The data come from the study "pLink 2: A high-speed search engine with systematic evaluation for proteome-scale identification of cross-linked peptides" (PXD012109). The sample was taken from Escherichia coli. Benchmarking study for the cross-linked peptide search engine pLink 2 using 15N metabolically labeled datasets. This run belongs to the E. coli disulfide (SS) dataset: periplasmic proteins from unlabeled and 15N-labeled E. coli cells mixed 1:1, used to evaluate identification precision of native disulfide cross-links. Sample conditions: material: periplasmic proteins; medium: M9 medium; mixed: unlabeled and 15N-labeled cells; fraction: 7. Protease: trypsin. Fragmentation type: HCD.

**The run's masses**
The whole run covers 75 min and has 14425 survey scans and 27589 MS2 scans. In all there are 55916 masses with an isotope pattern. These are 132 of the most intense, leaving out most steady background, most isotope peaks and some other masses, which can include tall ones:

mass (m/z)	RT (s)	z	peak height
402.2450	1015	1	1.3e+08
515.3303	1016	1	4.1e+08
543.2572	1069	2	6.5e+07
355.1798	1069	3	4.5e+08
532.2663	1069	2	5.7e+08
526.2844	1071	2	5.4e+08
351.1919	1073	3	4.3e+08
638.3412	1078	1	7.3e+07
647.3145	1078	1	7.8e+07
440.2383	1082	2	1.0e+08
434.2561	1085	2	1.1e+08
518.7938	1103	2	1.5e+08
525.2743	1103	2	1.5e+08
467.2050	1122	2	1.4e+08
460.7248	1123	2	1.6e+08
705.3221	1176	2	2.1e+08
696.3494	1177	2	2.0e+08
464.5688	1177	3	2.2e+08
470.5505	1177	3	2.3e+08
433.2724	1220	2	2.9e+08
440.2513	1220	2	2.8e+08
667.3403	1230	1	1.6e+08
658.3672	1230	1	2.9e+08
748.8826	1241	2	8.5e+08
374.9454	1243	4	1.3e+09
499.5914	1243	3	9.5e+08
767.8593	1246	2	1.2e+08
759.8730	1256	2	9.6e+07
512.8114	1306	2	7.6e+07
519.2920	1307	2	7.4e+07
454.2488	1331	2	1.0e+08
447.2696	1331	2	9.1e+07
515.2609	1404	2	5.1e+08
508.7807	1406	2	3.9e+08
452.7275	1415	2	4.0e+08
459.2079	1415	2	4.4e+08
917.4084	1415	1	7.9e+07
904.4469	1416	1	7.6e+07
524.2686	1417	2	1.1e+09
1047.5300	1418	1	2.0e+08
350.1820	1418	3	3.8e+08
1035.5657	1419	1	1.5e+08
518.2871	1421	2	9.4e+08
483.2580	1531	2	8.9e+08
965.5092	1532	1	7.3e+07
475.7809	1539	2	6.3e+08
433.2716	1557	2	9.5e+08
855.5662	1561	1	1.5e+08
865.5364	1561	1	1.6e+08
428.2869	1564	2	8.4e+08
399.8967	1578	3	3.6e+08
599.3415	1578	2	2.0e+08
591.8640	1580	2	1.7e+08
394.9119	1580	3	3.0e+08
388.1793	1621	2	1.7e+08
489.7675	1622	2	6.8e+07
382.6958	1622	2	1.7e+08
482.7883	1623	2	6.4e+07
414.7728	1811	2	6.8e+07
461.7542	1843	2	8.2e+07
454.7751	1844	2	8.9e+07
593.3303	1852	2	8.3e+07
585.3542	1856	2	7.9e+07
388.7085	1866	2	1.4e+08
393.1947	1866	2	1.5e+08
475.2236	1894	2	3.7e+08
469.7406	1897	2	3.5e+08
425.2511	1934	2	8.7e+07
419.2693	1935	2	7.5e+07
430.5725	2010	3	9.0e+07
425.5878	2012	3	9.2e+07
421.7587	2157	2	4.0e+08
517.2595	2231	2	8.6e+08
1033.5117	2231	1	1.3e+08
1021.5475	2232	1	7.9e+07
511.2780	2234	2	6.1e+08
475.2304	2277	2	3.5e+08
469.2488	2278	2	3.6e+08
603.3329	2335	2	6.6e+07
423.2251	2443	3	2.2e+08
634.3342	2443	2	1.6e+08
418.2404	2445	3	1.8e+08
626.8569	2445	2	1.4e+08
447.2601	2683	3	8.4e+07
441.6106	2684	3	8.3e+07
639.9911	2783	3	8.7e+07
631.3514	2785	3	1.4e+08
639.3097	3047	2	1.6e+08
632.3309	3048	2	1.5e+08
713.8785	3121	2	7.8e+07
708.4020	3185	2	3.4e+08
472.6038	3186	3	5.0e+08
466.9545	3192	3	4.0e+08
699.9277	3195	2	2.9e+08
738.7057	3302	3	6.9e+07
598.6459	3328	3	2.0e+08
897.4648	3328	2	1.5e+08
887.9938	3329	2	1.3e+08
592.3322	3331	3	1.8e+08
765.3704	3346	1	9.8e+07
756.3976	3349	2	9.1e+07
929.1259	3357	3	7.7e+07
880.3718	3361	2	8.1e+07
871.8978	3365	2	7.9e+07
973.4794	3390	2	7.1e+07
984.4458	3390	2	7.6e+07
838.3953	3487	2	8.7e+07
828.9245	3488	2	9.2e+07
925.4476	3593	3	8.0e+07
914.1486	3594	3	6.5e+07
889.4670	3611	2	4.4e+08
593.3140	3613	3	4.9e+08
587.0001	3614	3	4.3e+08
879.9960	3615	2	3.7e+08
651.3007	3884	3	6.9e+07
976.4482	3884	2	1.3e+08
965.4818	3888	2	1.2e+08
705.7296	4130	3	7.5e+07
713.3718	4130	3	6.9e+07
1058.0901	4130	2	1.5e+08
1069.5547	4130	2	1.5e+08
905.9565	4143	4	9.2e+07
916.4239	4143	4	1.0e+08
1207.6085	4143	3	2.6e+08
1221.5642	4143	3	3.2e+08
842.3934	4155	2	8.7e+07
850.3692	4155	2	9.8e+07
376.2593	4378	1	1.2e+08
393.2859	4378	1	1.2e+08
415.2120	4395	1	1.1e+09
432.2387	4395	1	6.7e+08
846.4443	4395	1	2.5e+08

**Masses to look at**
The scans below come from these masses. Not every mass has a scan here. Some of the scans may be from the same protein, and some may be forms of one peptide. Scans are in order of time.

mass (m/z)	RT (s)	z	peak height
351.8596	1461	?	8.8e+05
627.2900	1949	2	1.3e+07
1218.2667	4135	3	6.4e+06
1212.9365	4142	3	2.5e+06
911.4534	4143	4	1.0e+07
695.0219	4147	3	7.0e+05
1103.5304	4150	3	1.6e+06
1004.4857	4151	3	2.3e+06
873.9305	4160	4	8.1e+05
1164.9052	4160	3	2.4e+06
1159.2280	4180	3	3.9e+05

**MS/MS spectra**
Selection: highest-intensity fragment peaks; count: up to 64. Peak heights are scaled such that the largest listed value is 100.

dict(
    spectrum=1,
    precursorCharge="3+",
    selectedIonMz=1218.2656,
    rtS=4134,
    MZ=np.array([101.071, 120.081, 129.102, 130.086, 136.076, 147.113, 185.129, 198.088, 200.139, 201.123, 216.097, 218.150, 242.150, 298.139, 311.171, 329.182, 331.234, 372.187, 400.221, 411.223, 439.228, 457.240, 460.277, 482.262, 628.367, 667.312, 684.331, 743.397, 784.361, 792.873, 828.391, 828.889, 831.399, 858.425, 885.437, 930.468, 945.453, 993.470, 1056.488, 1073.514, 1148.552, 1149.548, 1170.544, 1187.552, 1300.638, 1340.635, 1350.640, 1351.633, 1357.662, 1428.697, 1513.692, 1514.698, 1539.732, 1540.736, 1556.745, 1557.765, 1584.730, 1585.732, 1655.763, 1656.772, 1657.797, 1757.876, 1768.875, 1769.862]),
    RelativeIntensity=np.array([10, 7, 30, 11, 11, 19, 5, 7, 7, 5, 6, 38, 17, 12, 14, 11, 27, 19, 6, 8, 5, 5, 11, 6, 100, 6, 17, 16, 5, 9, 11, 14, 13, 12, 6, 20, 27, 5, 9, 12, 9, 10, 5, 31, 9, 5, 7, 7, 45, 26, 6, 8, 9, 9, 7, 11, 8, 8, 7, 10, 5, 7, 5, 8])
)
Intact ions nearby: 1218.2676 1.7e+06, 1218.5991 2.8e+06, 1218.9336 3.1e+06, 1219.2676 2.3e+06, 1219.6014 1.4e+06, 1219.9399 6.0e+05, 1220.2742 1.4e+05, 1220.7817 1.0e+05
Suggested sequence: KQDPSGAFVW[Dioxidation]TTYAALQSLQAGLNQSDDPAEIAK [fairly confident]
Source protein: Leu/Ile/Val-binding protein (livJ, P0AD98)
Peaks accounted for: y6 (628.367), y13 (1357.662), y2 (218.150), y11 (1187.552), y1-H2O (129.102), y3 (331.234), y9 (945.453), y14 (1428.697), b9 (930.468), y1 (147.113), b3 (372.187), internal-LQ (242.150), b7 (684.331), y7 (743.397), b15^2+ isotope (828.889), internal-LQS-H2O (311.171), b8 (831.399), internal-PAE (298.139), y8 (858.425), y10 (1073.514), y1-NH3 (130.086), b15^2+ (828.391), internal-LQS (329.182), immonium Y (136.076), y4 (460.277), b15 isotope (1656.772), immonium Q (101.071), y12 (1300.638), y10-NH3 (1056.488), y29-NH3^2+ (1540.736), y15-NH3 (1539.732), b14^2+ (792.873), b14 isotope (1585.732), internal-PAEI (411.223), b13 isotope (1514.698), b14 (1584.730), b15 (1655.763), y15 (1556.745), b2-H2O^2+ (120.081), b12 isotope (1351.633), b12 (1350.640), y2-H2O (200.139), internal-QS-H2O (198.088), internal-QS (216.097), internal-ALQS (400.221), internal-PAEIA (482.262), b13 (1513.692), y2-NH3 (201.123), internal-AL (185.129), y13-NH3 (1340.635), b14-NH3^2+ (784.361), internal-QSLQ (457.240)

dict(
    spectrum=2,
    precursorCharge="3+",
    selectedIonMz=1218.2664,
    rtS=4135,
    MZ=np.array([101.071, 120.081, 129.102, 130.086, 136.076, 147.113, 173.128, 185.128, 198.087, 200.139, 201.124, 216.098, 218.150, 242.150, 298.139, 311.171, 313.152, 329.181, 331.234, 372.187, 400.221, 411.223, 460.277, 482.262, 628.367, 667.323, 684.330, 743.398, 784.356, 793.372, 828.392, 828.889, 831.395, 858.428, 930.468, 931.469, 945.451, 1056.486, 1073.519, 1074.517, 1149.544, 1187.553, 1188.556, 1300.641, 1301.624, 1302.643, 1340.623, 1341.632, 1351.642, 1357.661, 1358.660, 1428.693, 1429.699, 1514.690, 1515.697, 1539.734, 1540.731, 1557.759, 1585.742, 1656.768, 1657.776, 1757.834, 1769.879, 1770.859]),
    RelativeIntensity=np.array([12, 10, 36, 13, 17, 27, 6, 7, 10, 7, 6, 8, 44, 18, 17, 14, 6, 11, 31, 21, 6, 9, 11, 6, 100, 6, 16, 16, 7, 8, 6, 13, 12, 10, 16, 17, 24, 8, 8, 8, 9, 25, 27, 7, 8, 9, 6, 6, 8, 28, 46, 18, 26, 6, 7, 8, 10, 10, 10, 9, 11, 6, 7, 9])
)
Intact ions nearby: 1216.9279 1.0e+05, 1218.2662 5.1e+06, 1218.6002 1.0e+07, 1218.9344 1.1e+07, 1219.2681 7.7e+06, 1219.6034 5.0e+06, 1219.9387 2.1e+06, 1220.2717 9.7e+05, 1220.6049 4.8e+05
The same precursor as scan 1 and at about the same time. Recurring here: that scan's y7, y8, y9, y10, y11, y12, y13 and y14.
Suggested sequence: KQDPSGAFVW[Dioxidation]TTYAALQSLQAGLNQSDDPAEIAK [leaning]
Source protein: Leu/Ile/Val-binding protein (livJ, P0AD98), if the peptide is right
Peaks accounted for: y6 (628.367), y13 isotope (1358.660), y2 (218.150), y1-H2O (129.102), y3 (331.234), y13 (1357.661), y1 (147.113), y11 isotope (1188.556), y14 isotope (1429.699), y11 (1187.553), y9 (945.451), b3 (372.187), y14 (1428.693), internal-LQ (242.150), internal-PAE (298.139), immonium Y (136.076), b9 isotope (931.469), b9 (930.468), y7 (743.398), b7 (684.330), internal-LQS-H2O (311.171), y1-NH3 (130.086), b8 (831.395), immonium Q (101.071), internal-LQS (329.181), y4 (460.277), internal-QS-H2O (198.087), y15-NH3 isotope (1540.731), b2-H2O^2+ (120.081), y8 (858.428), internal-PAEI (411.223), internal-QS (216.098), y10 isotope (1074.517), y10-NH3 (1056.486), y15-NH3 (1539.734), y10 (1073.519), internal-AL (185.128), y12 (1300.641), y2-H2O (200.139), b14-NH3^2+ (784.356), y2-NH3 (201.124), b15^2+ (828.392), internal-PAEIA (482.262), internal-ALQS (400.221), y13-NH3 isotope (1341.632), y13-NH3 (1340.623), internal-PSGA (313.152)

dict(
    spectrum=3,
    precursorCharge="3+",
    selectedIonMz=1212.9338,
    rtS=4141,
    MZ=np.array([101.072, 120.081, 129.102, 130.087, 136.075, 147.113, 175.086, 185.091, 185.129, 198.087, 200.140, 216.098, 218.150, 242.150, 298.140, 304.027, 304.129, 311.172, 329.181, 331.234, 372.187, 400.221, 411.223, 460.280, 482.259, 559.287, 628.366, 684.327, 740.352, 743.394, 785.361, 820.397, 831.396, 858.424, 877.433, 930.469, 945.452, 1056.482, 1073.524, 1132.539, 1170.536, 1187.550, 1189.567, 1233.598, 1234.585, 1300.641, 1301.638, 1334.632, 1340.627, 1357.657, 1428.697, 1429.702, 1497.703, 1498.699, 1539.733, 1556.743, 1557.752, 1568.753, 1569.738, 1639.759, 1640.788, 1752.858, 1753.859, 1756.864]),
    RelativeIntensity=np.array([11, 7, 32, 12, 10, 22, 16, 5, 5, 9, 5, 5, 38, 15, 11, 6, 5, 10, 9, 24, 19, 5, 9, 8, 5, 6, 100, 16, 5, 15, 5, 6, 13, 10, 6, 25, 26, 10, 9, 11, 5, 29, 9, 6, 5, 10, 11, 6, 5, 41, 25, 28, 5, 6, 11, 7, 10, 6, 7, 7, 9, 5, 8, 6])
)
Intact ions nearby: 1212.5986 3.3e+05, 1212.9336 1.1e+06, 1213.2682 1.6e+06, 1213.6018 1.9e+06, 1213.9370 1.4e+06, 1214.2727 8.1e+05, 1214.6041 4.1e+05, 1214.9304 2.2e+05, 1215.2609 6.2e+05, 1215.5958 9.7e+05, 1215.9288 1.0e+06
Compared with scan 1, the neutral mass is about 16.00 Da lighter. Recurring here: scan 1's y8, y9, y10, y11, y12, y13, y14 and y15. Moved by the same mass, divided by the ion's charge: scan 1's b12 to 1334.632, b13 to 1497.703, b14 to 1568.753, b15 to 1639.759, b15^2+ to 820.397.
Suggested sequence: KQDPSGAFVW[Oxidation]TTYAALQSLQAGLNQSDDPAEIAK [fairly confident]
Source protein: Leu/Ile/Val-binding protein (livJ, P0AD98)
Peaks accounted for: y6 (628.366), y13 (1357.657), y2 (218.150), y1-H2O (129.102), y11 (1187.550), y14 isotope (1429.702), y9 (945.452), b9 (930.469), y14 (1428.697), y3 (331.234), y1 (147.113), b3 (372.187), b7 (684.327), internal-LQ (242.150), y7 (743.394), b8 (831.396), y1-NH3 (130.087), b6-H2O^2+ (298.140), y15-NH3 (1539.733), immonium Q (101.072), b10 (1132.539), y12 isotope (1301.638), y8 (858.424), y12 (1300.641), internal-LQS-H2O (311.172), y15 isotope (1557.752), y10-NH3 (1056.482), immonium Y (136.075), y10 (1073.524), internal-PAEI (411.223), internal-LQS (329.181), internal-QS-H2O (198.087), b16 isotope (1753.859), y4 (460.280), y15 (1556.743), immonium F (120.081), b15 (1639.759), y17 (1756.864), b13 isotope (1498.699), b11 (1233.598), b14 (1568.753), b12 (1334.632), b15^2+ (820.397), internal-PSGAFV (559.287), internal-W[Oxidation]T (304.129), internal-QS (216.098), b13-H2O^2+ (740.352), internal-ALQS (400.221), b16 (1752.858), b13 (1497.703), y2-H2O (200.140), y13-NH3 (1340.627), internal-PAEIA (482.259), internal-PS (185.091), internal-AL (185.129), y11-NH3 (1170.536)

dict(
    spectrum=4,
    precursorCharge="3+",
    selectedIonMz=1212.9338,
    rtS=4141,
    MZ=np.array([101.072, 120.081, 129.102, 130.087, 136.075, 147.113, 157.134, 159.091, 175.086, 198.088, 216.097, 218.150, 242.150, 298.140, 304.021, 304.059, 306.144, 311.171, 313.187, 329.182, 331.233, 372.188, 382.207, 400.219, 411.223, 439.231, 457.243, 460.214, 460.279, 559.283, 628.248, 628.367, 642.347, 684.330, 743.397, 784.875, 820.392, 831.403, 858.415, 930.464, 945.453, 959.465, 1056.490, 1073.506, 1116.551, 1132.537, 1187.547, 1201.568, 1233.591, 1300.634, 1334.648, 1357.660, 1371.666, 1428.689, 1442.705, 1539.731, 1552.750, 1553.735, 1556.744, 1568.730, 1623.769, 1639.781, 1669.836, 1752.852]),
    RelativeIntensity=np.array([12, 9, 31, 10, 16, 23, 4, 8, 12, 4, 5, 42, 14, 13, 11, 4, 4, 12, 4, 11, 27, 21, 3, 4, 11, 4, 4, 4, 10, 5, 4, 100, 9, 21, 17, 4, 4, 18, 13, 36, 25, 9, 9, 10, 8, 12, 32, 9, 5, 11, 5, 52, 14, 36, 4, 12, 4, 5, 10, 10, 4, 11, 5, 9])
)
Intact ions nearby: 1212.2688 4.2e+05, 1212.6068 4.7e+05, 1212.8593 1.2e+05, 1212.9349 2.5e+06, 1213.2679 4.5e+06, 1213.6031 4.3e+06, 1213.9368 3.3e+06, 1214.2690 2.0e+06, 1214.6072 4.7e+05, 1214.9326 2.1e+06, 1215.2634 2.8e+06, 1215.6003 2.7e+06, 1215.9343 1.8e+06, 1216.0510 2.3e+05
Same precursor as scan 3 and at about the same time. Recurring here: scan 3's y8, y9, y10, y11, y12, y13, y14 and y15.
Suggested sequence: KQDPSGAFVW[Oxidation]TTYAALQSLQAGLNQSDDPAEIAK [leaning]
Source protein: Leu/Ile/Val-binding protein (livJ, P0AD98), if the peptide is right
Peaks accounted for: y6 (628.367), y13 (1357.660), y2 (218.150), b9 (930.464), y14 (1428.689), y11 (1187.547), y1-H2O (129.102), y3 (331.233), y9 (945.453), y1 (147.113), b7 (684.330), b3 (372.188), b8 (831.403), y7 (743.397), immonium Y (136.075), internal-LQ (242.150), b6-H2O^2+ (298.140), y8 (858.415), b10 (1132.537), immonium Q (101.072), y15-NH3 (1539.731), internal-LQS-H2O (311.171), internal-LQS (329.182), y12 (1300.634), b15 (1639.781), internal-PAEI (411.223), y4 (460.279), y15 (1556.744), y10 (1073.506), b14 (1568.730), y1-NH3 (130.087), immonium F (120.081), y10-NH3 (1056.490), b16 (1752.852), immonium W (159.091), y16 (1669.836), internal-QS (216.097), b29^2+ (1553.735), b11 (1233.591), internal-PSGAFV (559.283), b12 (1334.648), internal-YAA (306.144), internal-ALQS (400.219), internal-ALQ (313.187), internal-QSLQ (457.243), b14^2+ (784.875), b15^2+ (820.392), internal-QS-H2O (198.088)

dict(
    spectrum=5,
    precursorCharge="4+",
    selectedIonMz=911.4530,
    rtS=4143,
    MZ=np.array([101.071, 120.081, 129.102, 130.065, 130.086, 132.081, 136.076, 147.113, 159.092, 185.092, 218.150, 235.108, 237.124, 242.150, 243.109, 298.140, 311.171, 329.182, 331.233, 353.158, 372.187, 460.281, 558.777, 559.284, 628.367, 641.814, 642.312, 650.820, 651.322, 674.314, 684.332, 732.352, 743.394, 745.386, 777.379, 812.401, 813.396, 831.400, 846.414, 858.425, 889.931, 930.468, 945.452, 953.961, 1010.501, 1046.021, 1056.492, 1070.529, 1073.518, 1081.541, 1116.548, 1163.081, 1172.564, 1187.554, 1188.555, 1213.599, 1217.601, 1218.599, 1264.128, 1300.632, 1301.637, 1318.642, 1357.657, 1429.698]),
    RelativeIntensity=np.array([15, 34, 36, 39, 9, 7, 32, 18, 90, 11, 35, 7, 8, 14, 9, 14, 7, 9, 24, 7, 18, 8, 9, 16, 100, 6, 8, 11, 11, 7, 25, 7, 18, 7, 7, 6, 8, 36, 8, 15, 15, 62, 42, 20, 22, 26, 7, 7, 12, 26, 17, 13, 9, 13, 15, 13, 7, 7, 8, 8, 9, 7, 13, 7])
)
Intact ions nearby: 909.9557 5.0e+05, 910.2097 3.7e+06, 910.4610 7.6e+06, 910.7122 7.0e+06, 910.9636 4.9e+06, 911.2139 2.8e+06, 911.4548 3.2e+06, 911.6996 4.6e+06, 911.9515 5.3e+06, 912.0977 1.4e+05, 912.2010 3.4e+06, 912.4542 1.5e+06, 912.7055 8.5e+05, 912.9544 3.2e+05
Suggested sequence: no confident match

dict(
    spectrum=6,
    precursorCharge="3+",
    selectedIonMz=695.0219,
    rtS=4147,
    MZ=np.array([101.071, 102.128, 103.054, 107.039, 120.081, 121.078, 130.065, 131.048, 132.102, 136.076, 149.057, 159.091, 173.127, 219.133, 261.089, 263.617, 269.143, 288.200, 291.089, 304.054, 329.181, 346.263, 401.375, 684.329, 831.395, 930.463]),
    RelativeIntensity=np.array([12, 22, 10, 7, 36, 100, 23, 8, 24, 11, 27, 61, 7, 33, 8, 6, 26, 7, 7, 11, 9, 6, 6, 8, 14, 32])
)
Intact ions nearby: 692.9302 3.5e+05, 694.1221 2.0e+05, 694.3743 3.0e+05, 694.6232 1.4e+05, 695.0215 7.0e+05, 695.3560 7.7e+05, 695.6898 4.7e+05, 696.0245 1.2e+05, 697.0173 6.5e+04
Against scan 3, the neutral mass is about 1553.74 Da lighter. The peaks in common include that scan's b7, b8 and b9.
Suggested sequence: KQDPSGAFVWTTYAALQSL [fairly confident]
Source protein: Leu/Ile/Val-binding protein (livJ, P0AD98)
Peaks accounted for: immonium W (159.091), b2-H2O^2+ (120.081), y2 (219.133), b9 (930.463), y1 (132.102), b8 (831.395), immonium Q (101.071), immonium Y (136.076), y3-H2O (329.181), b7 (684.329)

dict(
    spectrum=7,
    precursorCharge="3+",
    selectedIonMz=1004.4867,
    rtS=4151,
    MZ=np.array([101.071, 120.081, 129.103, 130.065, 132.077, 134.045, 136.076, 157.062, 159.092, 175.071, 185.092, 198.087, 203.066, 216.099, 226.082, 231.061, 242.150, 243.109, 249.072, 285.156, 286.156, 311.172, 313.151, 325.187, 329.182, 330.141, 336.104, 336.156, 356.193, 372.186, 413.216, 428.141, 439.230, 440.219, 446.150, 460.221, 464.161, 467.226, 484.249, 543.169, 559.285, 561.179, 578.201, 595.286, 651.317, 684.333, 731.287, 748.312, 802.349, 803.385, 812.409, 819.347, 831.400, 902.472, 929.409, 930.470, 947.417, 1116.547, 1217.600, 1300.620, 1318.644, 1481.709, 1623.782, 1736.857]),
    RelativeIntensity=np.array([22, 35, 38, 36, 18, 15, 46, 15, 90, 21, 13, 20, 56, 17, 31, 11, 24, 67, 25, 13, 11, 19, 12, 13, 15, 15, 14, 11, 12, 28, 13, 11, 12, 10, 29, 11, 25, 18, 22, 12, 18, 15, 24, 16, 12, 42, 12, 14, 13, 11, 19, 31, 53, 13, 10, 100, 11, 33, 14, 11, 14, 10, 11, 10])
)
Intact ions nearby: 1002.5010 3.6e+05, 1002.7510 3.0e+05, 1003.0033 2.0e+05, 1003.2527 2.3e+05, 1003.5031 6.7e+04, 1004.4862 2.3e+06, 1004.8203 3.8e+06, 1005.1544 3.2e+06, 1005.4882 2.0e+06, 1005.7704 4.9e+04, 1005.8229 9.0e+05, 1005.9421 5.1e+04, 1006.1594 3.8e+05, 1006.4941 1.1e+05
Against scan 6, this peptide measures about 928.39 Da heavier. Recurring here: scan 6's b7, b8 and b9.
Suggested sequence: KQDPSGAFVWTTYAALQSLQAGLNQSDD [confident]
Source protein: Leu/Ile/Val-binding protein (livJ, P0AD98)
Peaks accounted for: b9 (930.470), immonium W (159.092), internal-NQ (243.109), internal-SD (203.066), b8 (831.400), immonium Y (136.076), b7 (684.333), b2-H2O^2+ (120.081), b10 (1116.547), y8 (819.347), y4-H2O (446.150), b3 (372.186), y4 (464.161), y2 (249.072), y5 (578.201), internal-LQ (242.150), immonium Q (101.071), internal-SD-CO (175.071), internal-QS-H2O (198.087), internal-LQS-H2O (311.172), internal-PSGAFV (559.285), internal-QS (216.099), b6-H2O (595.286), y5-NH3 (561.179), internal-LQS (329.182), internal-NQS (330.141), y1 (134.045), b11 (1217.600), y7 (748.312), y3 (336.104), b12 (1318.644), internal-GLNQ (413.216), internal-GLN (285.156), a9 (902.472), internal-PS (185.092), internal-LNQ (356.193), internal-PSGA (313.151), y7-NH3 (731.287), b12-NH3^2+ (651.317), b15 (1623.782), internal-TYA (336.156), internal-VW (286.156), internal-PSGAF (460.221), y9 (947.417), y2-H2O (231.061), b15-H2O^2+ (803.385), b16 (1736.857), b13 (1481.709)

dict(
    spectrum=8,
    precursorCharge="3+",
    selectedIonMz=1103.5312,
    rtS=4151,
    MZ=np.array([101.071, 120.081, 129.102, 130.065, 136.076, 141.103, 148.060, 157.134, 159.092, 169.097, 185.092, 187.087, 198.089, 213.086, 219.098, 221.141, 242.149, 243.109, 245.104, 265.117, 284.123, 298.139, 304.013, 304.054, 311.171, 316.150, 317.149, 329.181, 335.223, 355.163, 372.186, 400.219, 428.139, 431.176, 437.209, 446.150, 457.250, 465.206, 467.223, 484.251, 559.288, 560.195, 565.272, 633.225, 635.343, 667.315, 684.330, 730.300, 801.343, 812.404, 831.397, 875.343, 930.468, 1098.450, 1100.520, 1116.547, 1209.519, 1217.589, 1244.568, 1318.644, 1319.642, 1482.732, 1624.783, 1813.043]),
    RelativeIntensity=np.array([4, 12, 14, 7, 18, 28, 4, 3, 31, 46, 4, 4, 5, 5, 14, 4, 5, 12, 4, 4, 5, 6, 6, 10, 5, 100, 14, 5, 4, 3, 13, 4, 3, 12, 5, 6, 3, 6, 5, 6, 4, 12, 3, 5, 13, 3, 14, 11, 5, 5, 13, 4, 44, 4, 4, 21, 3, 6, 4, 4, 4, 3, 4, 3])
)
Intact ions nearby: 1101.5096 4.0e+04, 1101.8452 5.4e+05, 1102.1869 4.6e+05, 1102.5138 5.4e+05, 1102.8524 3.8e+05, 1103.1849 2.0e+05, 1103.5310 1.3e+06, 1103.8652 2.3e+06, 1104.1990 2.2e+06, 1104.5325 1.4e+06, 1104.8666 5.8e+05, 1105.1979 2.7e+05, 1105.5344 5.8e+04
Compared with scan 7, the neutral mass is about 297.13 Da heavier. The two peak together, so the shorter may have broken off the longer in the ion source. The peaks in common include that scan's b3, b7, b8, b9, b10, b11 and b12. Moved by the same mass: scan 7's y1 to 431.176 (y4 here), y5 to 875.343 (y8 here).
Suggested sequence: KQDPSGAFVWTTYAALQSLQAGLNQSDDPAE [fairly confident]
Source protein: Leu/Ile/Val-binding protein (livJ, P0AD98)
Peaks accounted for: y3 (316.150), internal-PA (169.097), b9 (930.468), immonium W (159.092), internal-PA-CO (141.103), b10 (1116.547), immonium Y (136.076), y2 (219.098), b7 (684.330), b8 (831.397), b3 (372.186), b2-H2O^2+ (120.081), internal-NQ (243.109), y4 (431.176), y3-H2O (298.139), b11 (1217.589), internal-QSDD (446.150), internal-LQ (242.149), internal-DP (213.086), internal-DPA (284.123), internal-LQS (329.181), internal-LQS-H2O (311.171), y1 (148.060), internal-PSGAFV (559.288), b12 isotope (1319.642), y8 (875.343), internal-ALQS (400.219), b12 (1318.644), immonium Q (101.071), internal-PS (185.092), internal-TY (265.117), b3-NH3 (355.163)

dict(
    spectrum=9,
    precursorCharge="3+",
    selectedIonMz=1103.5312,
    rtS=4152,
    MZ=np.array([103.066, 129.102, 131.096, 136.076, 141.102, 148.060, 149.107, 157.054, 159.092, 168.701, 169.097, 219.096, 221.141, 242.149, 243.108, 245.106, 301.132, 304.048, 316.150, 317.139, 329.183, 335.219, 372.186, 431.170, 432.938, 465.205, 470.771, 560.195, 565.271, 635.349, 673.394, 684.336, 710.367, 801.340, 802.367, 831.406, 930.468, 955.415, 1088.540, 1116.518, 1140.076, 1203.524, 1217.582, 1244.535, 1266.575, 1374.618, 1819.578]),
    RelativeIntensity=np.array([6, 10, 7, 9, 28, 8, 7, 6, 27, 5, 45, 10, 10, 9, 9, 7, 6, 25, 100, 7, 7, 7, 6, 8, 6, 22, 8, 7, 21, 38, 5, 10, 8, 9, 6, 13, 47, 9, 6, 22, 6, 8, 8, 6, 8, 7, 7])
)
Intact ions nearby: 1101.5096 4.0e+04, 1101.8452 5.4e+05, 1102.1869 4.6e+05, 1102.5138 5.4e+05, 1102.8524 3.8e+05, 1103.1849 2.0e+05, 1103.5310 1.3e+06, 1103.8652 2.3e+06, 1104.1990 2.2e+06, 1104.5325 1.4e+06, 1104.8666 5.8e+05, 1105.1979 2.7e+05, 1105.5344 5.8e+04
The same precursor as scan 8 and at about the same time. Shared peaks include that scan's b7, b8, b9, b11, y1, y2, y3 and y4.
Suggested sequence: KQDPSGAFVWTTYAALQSLQAGLNQSDDPAE [fairly confident]
Source protein: Leu/Ile/Val-binding protein (livJ, P0AD98)
Peaks accounted for: y3 (316.150), b9 (930.468), immonium W (159.092), b8 (831.406), b7 (684.336), y2 (219.096), immonium Y (136.076), internal-AGL (242.149), b11 (1217.582), y1 (148.060), y4 (431.170), internal-LQS (329.183), y12 (1244.535), b3 (372.186), b20-NH3^2+ (1088.540)

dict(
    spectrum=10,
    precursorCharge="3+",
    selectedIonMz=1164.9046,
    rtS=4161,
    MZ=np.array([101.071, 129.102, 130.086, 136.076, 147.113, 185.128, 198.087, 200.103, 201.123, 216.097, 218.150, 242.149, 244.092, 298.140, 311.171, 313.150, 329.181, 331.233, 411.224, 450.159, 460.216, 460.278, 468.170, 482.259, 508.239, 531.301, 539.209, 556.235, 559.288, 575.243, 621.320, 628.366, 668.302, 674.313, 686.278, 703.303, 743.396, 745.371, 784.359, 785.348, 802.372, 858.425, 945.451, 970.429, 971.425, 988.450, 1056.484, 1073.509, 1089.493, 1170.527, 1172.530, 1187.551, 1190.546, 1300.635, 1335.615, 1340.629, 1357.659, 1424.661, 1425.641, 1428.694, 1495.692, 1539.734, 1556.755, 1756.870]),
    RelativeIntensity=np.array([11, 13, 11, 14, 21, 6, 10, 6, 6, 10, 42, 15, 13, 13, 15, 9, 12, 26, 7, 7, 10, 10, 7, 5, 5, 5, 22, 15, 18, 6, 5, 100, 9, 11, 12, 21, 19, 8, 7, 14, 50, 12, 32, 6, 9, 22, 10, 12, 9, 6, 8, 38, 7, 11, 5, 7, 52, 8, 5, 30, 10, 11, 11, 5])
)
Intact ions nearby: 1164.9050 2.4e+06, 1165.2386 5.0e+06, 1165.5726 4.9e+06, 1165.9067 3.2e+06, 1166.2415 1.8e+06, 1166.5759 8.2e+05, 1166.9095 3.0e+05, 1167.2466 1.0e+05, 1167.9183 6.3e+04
Compared with scan 3, the neutral mass is about 144.09 Da lighter. The peaks in common include scan 3's y9, y10, y11, y12, y13, y14, y15 and y17. Moved by the same mass: scan 3's b10 to 988.450 (b9 here), b11 to 1089.493 (b10 here), b12 to 1190.546 (b11 here), b15 to 1495.692 (b14 here).
Suggested sequence: QDPSGAFVWTTYAALQSLQAGLNQSDDPAEIAK [confident]
Source protein: Leu/Ile/Val-binding protein (livJ, P0AD98)
Peaks accounted for: y6 (628.366), y13 (1357.659), b8 (802.372), y2 (218.150), y11 (1187.551), y9 (945.451), y14 (1428.694), y3 (331.233), b6-NH3 (539.209), b9 (988.450), y1 (147.113), b7 (703.303), y7 (743.396), internal-PSGAFV (559.288), internal-LQ (242.149), b6 (556.235), internal-LQS-H2O (311.171), immonium Y (136.076), b8-NH3 (785.348), y1-H2O (129.102), b2 (244.092), internal-PAE (298.140), b7-NH3 (686.278), internal-LQS (329.181), y10 (1073.509), y8 (858.425), y15-NH3 (1539.734), y1-NH3 (130.086), a1 (101.071), y12 (1300.635), y15 (1556.755), b14 (1495.692), y4 (460.278), internal-PSGAF (460.216), y10-NH3 (1056.484), a2 (216.097), b10 (1089.493), a3 (313.150), b9-NH3 (971.425), b11-H2O (1172.530), b11 (1190.546), b5-NH3 (468.170), y13-NH3 (1340.629), internal-PAEI (411.224), b8-H2O (784.359), y11-NH3 (1170.527), internal-AL (185.128), y2-NH3 (201.123), internal-QA (200.103), y17 (1756.870), internal-PAEIA (482.259)

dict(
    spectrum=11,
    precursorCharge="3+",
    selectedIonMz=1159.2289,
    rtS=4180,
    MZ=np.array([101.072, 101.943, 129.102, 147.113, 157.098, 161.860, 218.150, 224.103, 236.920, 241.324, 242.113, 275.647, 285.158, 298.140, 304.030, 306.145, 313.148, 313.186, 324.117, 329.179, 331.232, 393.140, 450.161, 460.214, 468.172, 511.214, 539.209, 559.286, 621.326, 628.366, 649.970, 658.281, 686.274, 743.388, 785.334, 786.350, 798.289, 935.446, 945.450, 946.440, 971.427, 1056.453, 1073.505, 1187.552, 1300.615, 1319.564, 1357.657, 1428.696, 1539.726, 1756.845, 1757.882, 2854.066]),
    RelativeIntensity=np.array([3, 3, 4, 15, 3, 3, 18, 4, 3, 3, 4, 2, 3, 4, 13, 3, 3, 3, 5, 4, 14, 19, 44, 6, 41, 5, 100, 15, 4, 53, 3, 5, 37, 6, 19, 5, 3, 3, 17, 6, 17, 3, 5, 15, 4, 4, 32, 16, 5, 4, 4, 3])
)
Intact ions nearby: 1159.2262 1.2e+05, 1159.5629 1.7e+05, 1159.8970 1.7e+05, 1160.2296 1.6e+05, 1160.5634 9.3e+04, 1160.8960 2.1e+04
Compared with scan 10, the neutral mass is about 17.03 Da lighter. Recurring here: scan 10's y6, y7, y9, y10, y11, y13, y14 and y17. Shifted by that mass: scan 10's b6 to 539.209, b7 to 686.274, b8 to 785.334, b9 to 971.427.
Suggested sequence: [Gln->pyro-Glu]-QDPSGAFVWTTYAALQSLQAGLNQSDDPAEIAK [confident]
Source protein: Leu/Ile/Val-binding protein (livJ, P0AD98)
Peaks accounted for: b6 (539.209), y6 (628.366), b5-H2O (450.161), b5 (468.172), b7 (686.274), y13 (1357.657), b4-H2O (393.140), b8 (785.334), y2 (218.150), y9 (945.450), b9 (971.427), y14 (1428.696), y1 (147.113), y11 (1187.552), internal-PSGAFV (559.286), y3 (331.232), internal-PSGAF (460.214), y7 (743.388), y15-NH3 (1539.726), a6 (511.214), a7 (658.281), y10 (1073.505), b3 (324.117), internal-PSG-H2O (224.103), b12-NH3 (1319.564), y17 (1756.845), y1-H2O (129.102), internal-LQS (329.179), internal-PAE (298.140), internal-PSG (242.113), internal-YAA (306.145), internal-PSGA (313.148), internal-ALQ (313.186), immonium Q (101.072)

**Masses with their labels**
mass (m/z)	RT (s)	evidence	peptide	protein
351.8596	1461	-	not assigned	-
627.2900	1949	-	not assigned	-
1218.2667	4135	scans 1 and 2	KQDPSGAFVW[Dioxidation]TTYAALQSLQAGLNQSDDPAEIAK	livJ
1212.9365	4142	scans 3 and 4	KQDPSGAFVW[Oxidation]TTYAALQSLQAGLNQSDDPAEIAK	livJ
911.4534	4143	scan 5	not assigned	-
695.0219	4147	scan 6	KQDPSGAFVWTTYAALQSL	livJ
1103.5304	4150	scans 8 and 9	KQDPSGAFVWTTYAALQSLQAGLNQSDDPAE	livJ
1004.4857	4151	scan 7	KQDPSGAFVWTTYAALQSLQAGLNQSDD	livJ
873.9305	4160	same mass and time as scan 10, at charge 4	QDPSGAFVWTTYAALQSLQAGLNQSDDPAEIAK	livJ
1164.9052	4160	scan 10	QDPSGAFVWTTYAALQSLQAGLNQSDDPAEIAK	livJ
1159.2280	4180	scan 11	[Gln->pyro-Glu]-QDPSGAFVWTTYAALQSLQAGLNQSDDPAEIAK	livJ

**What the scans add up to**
- Scans 1, 3, 6, 7, 8, 9, 10 and 11: 5 peptides of Leu/Ile/Val-binding protein (livJ, P0AD98). These scans cover residues 292-325 of its 367 residues. Scans 2 and 4 may belong here too.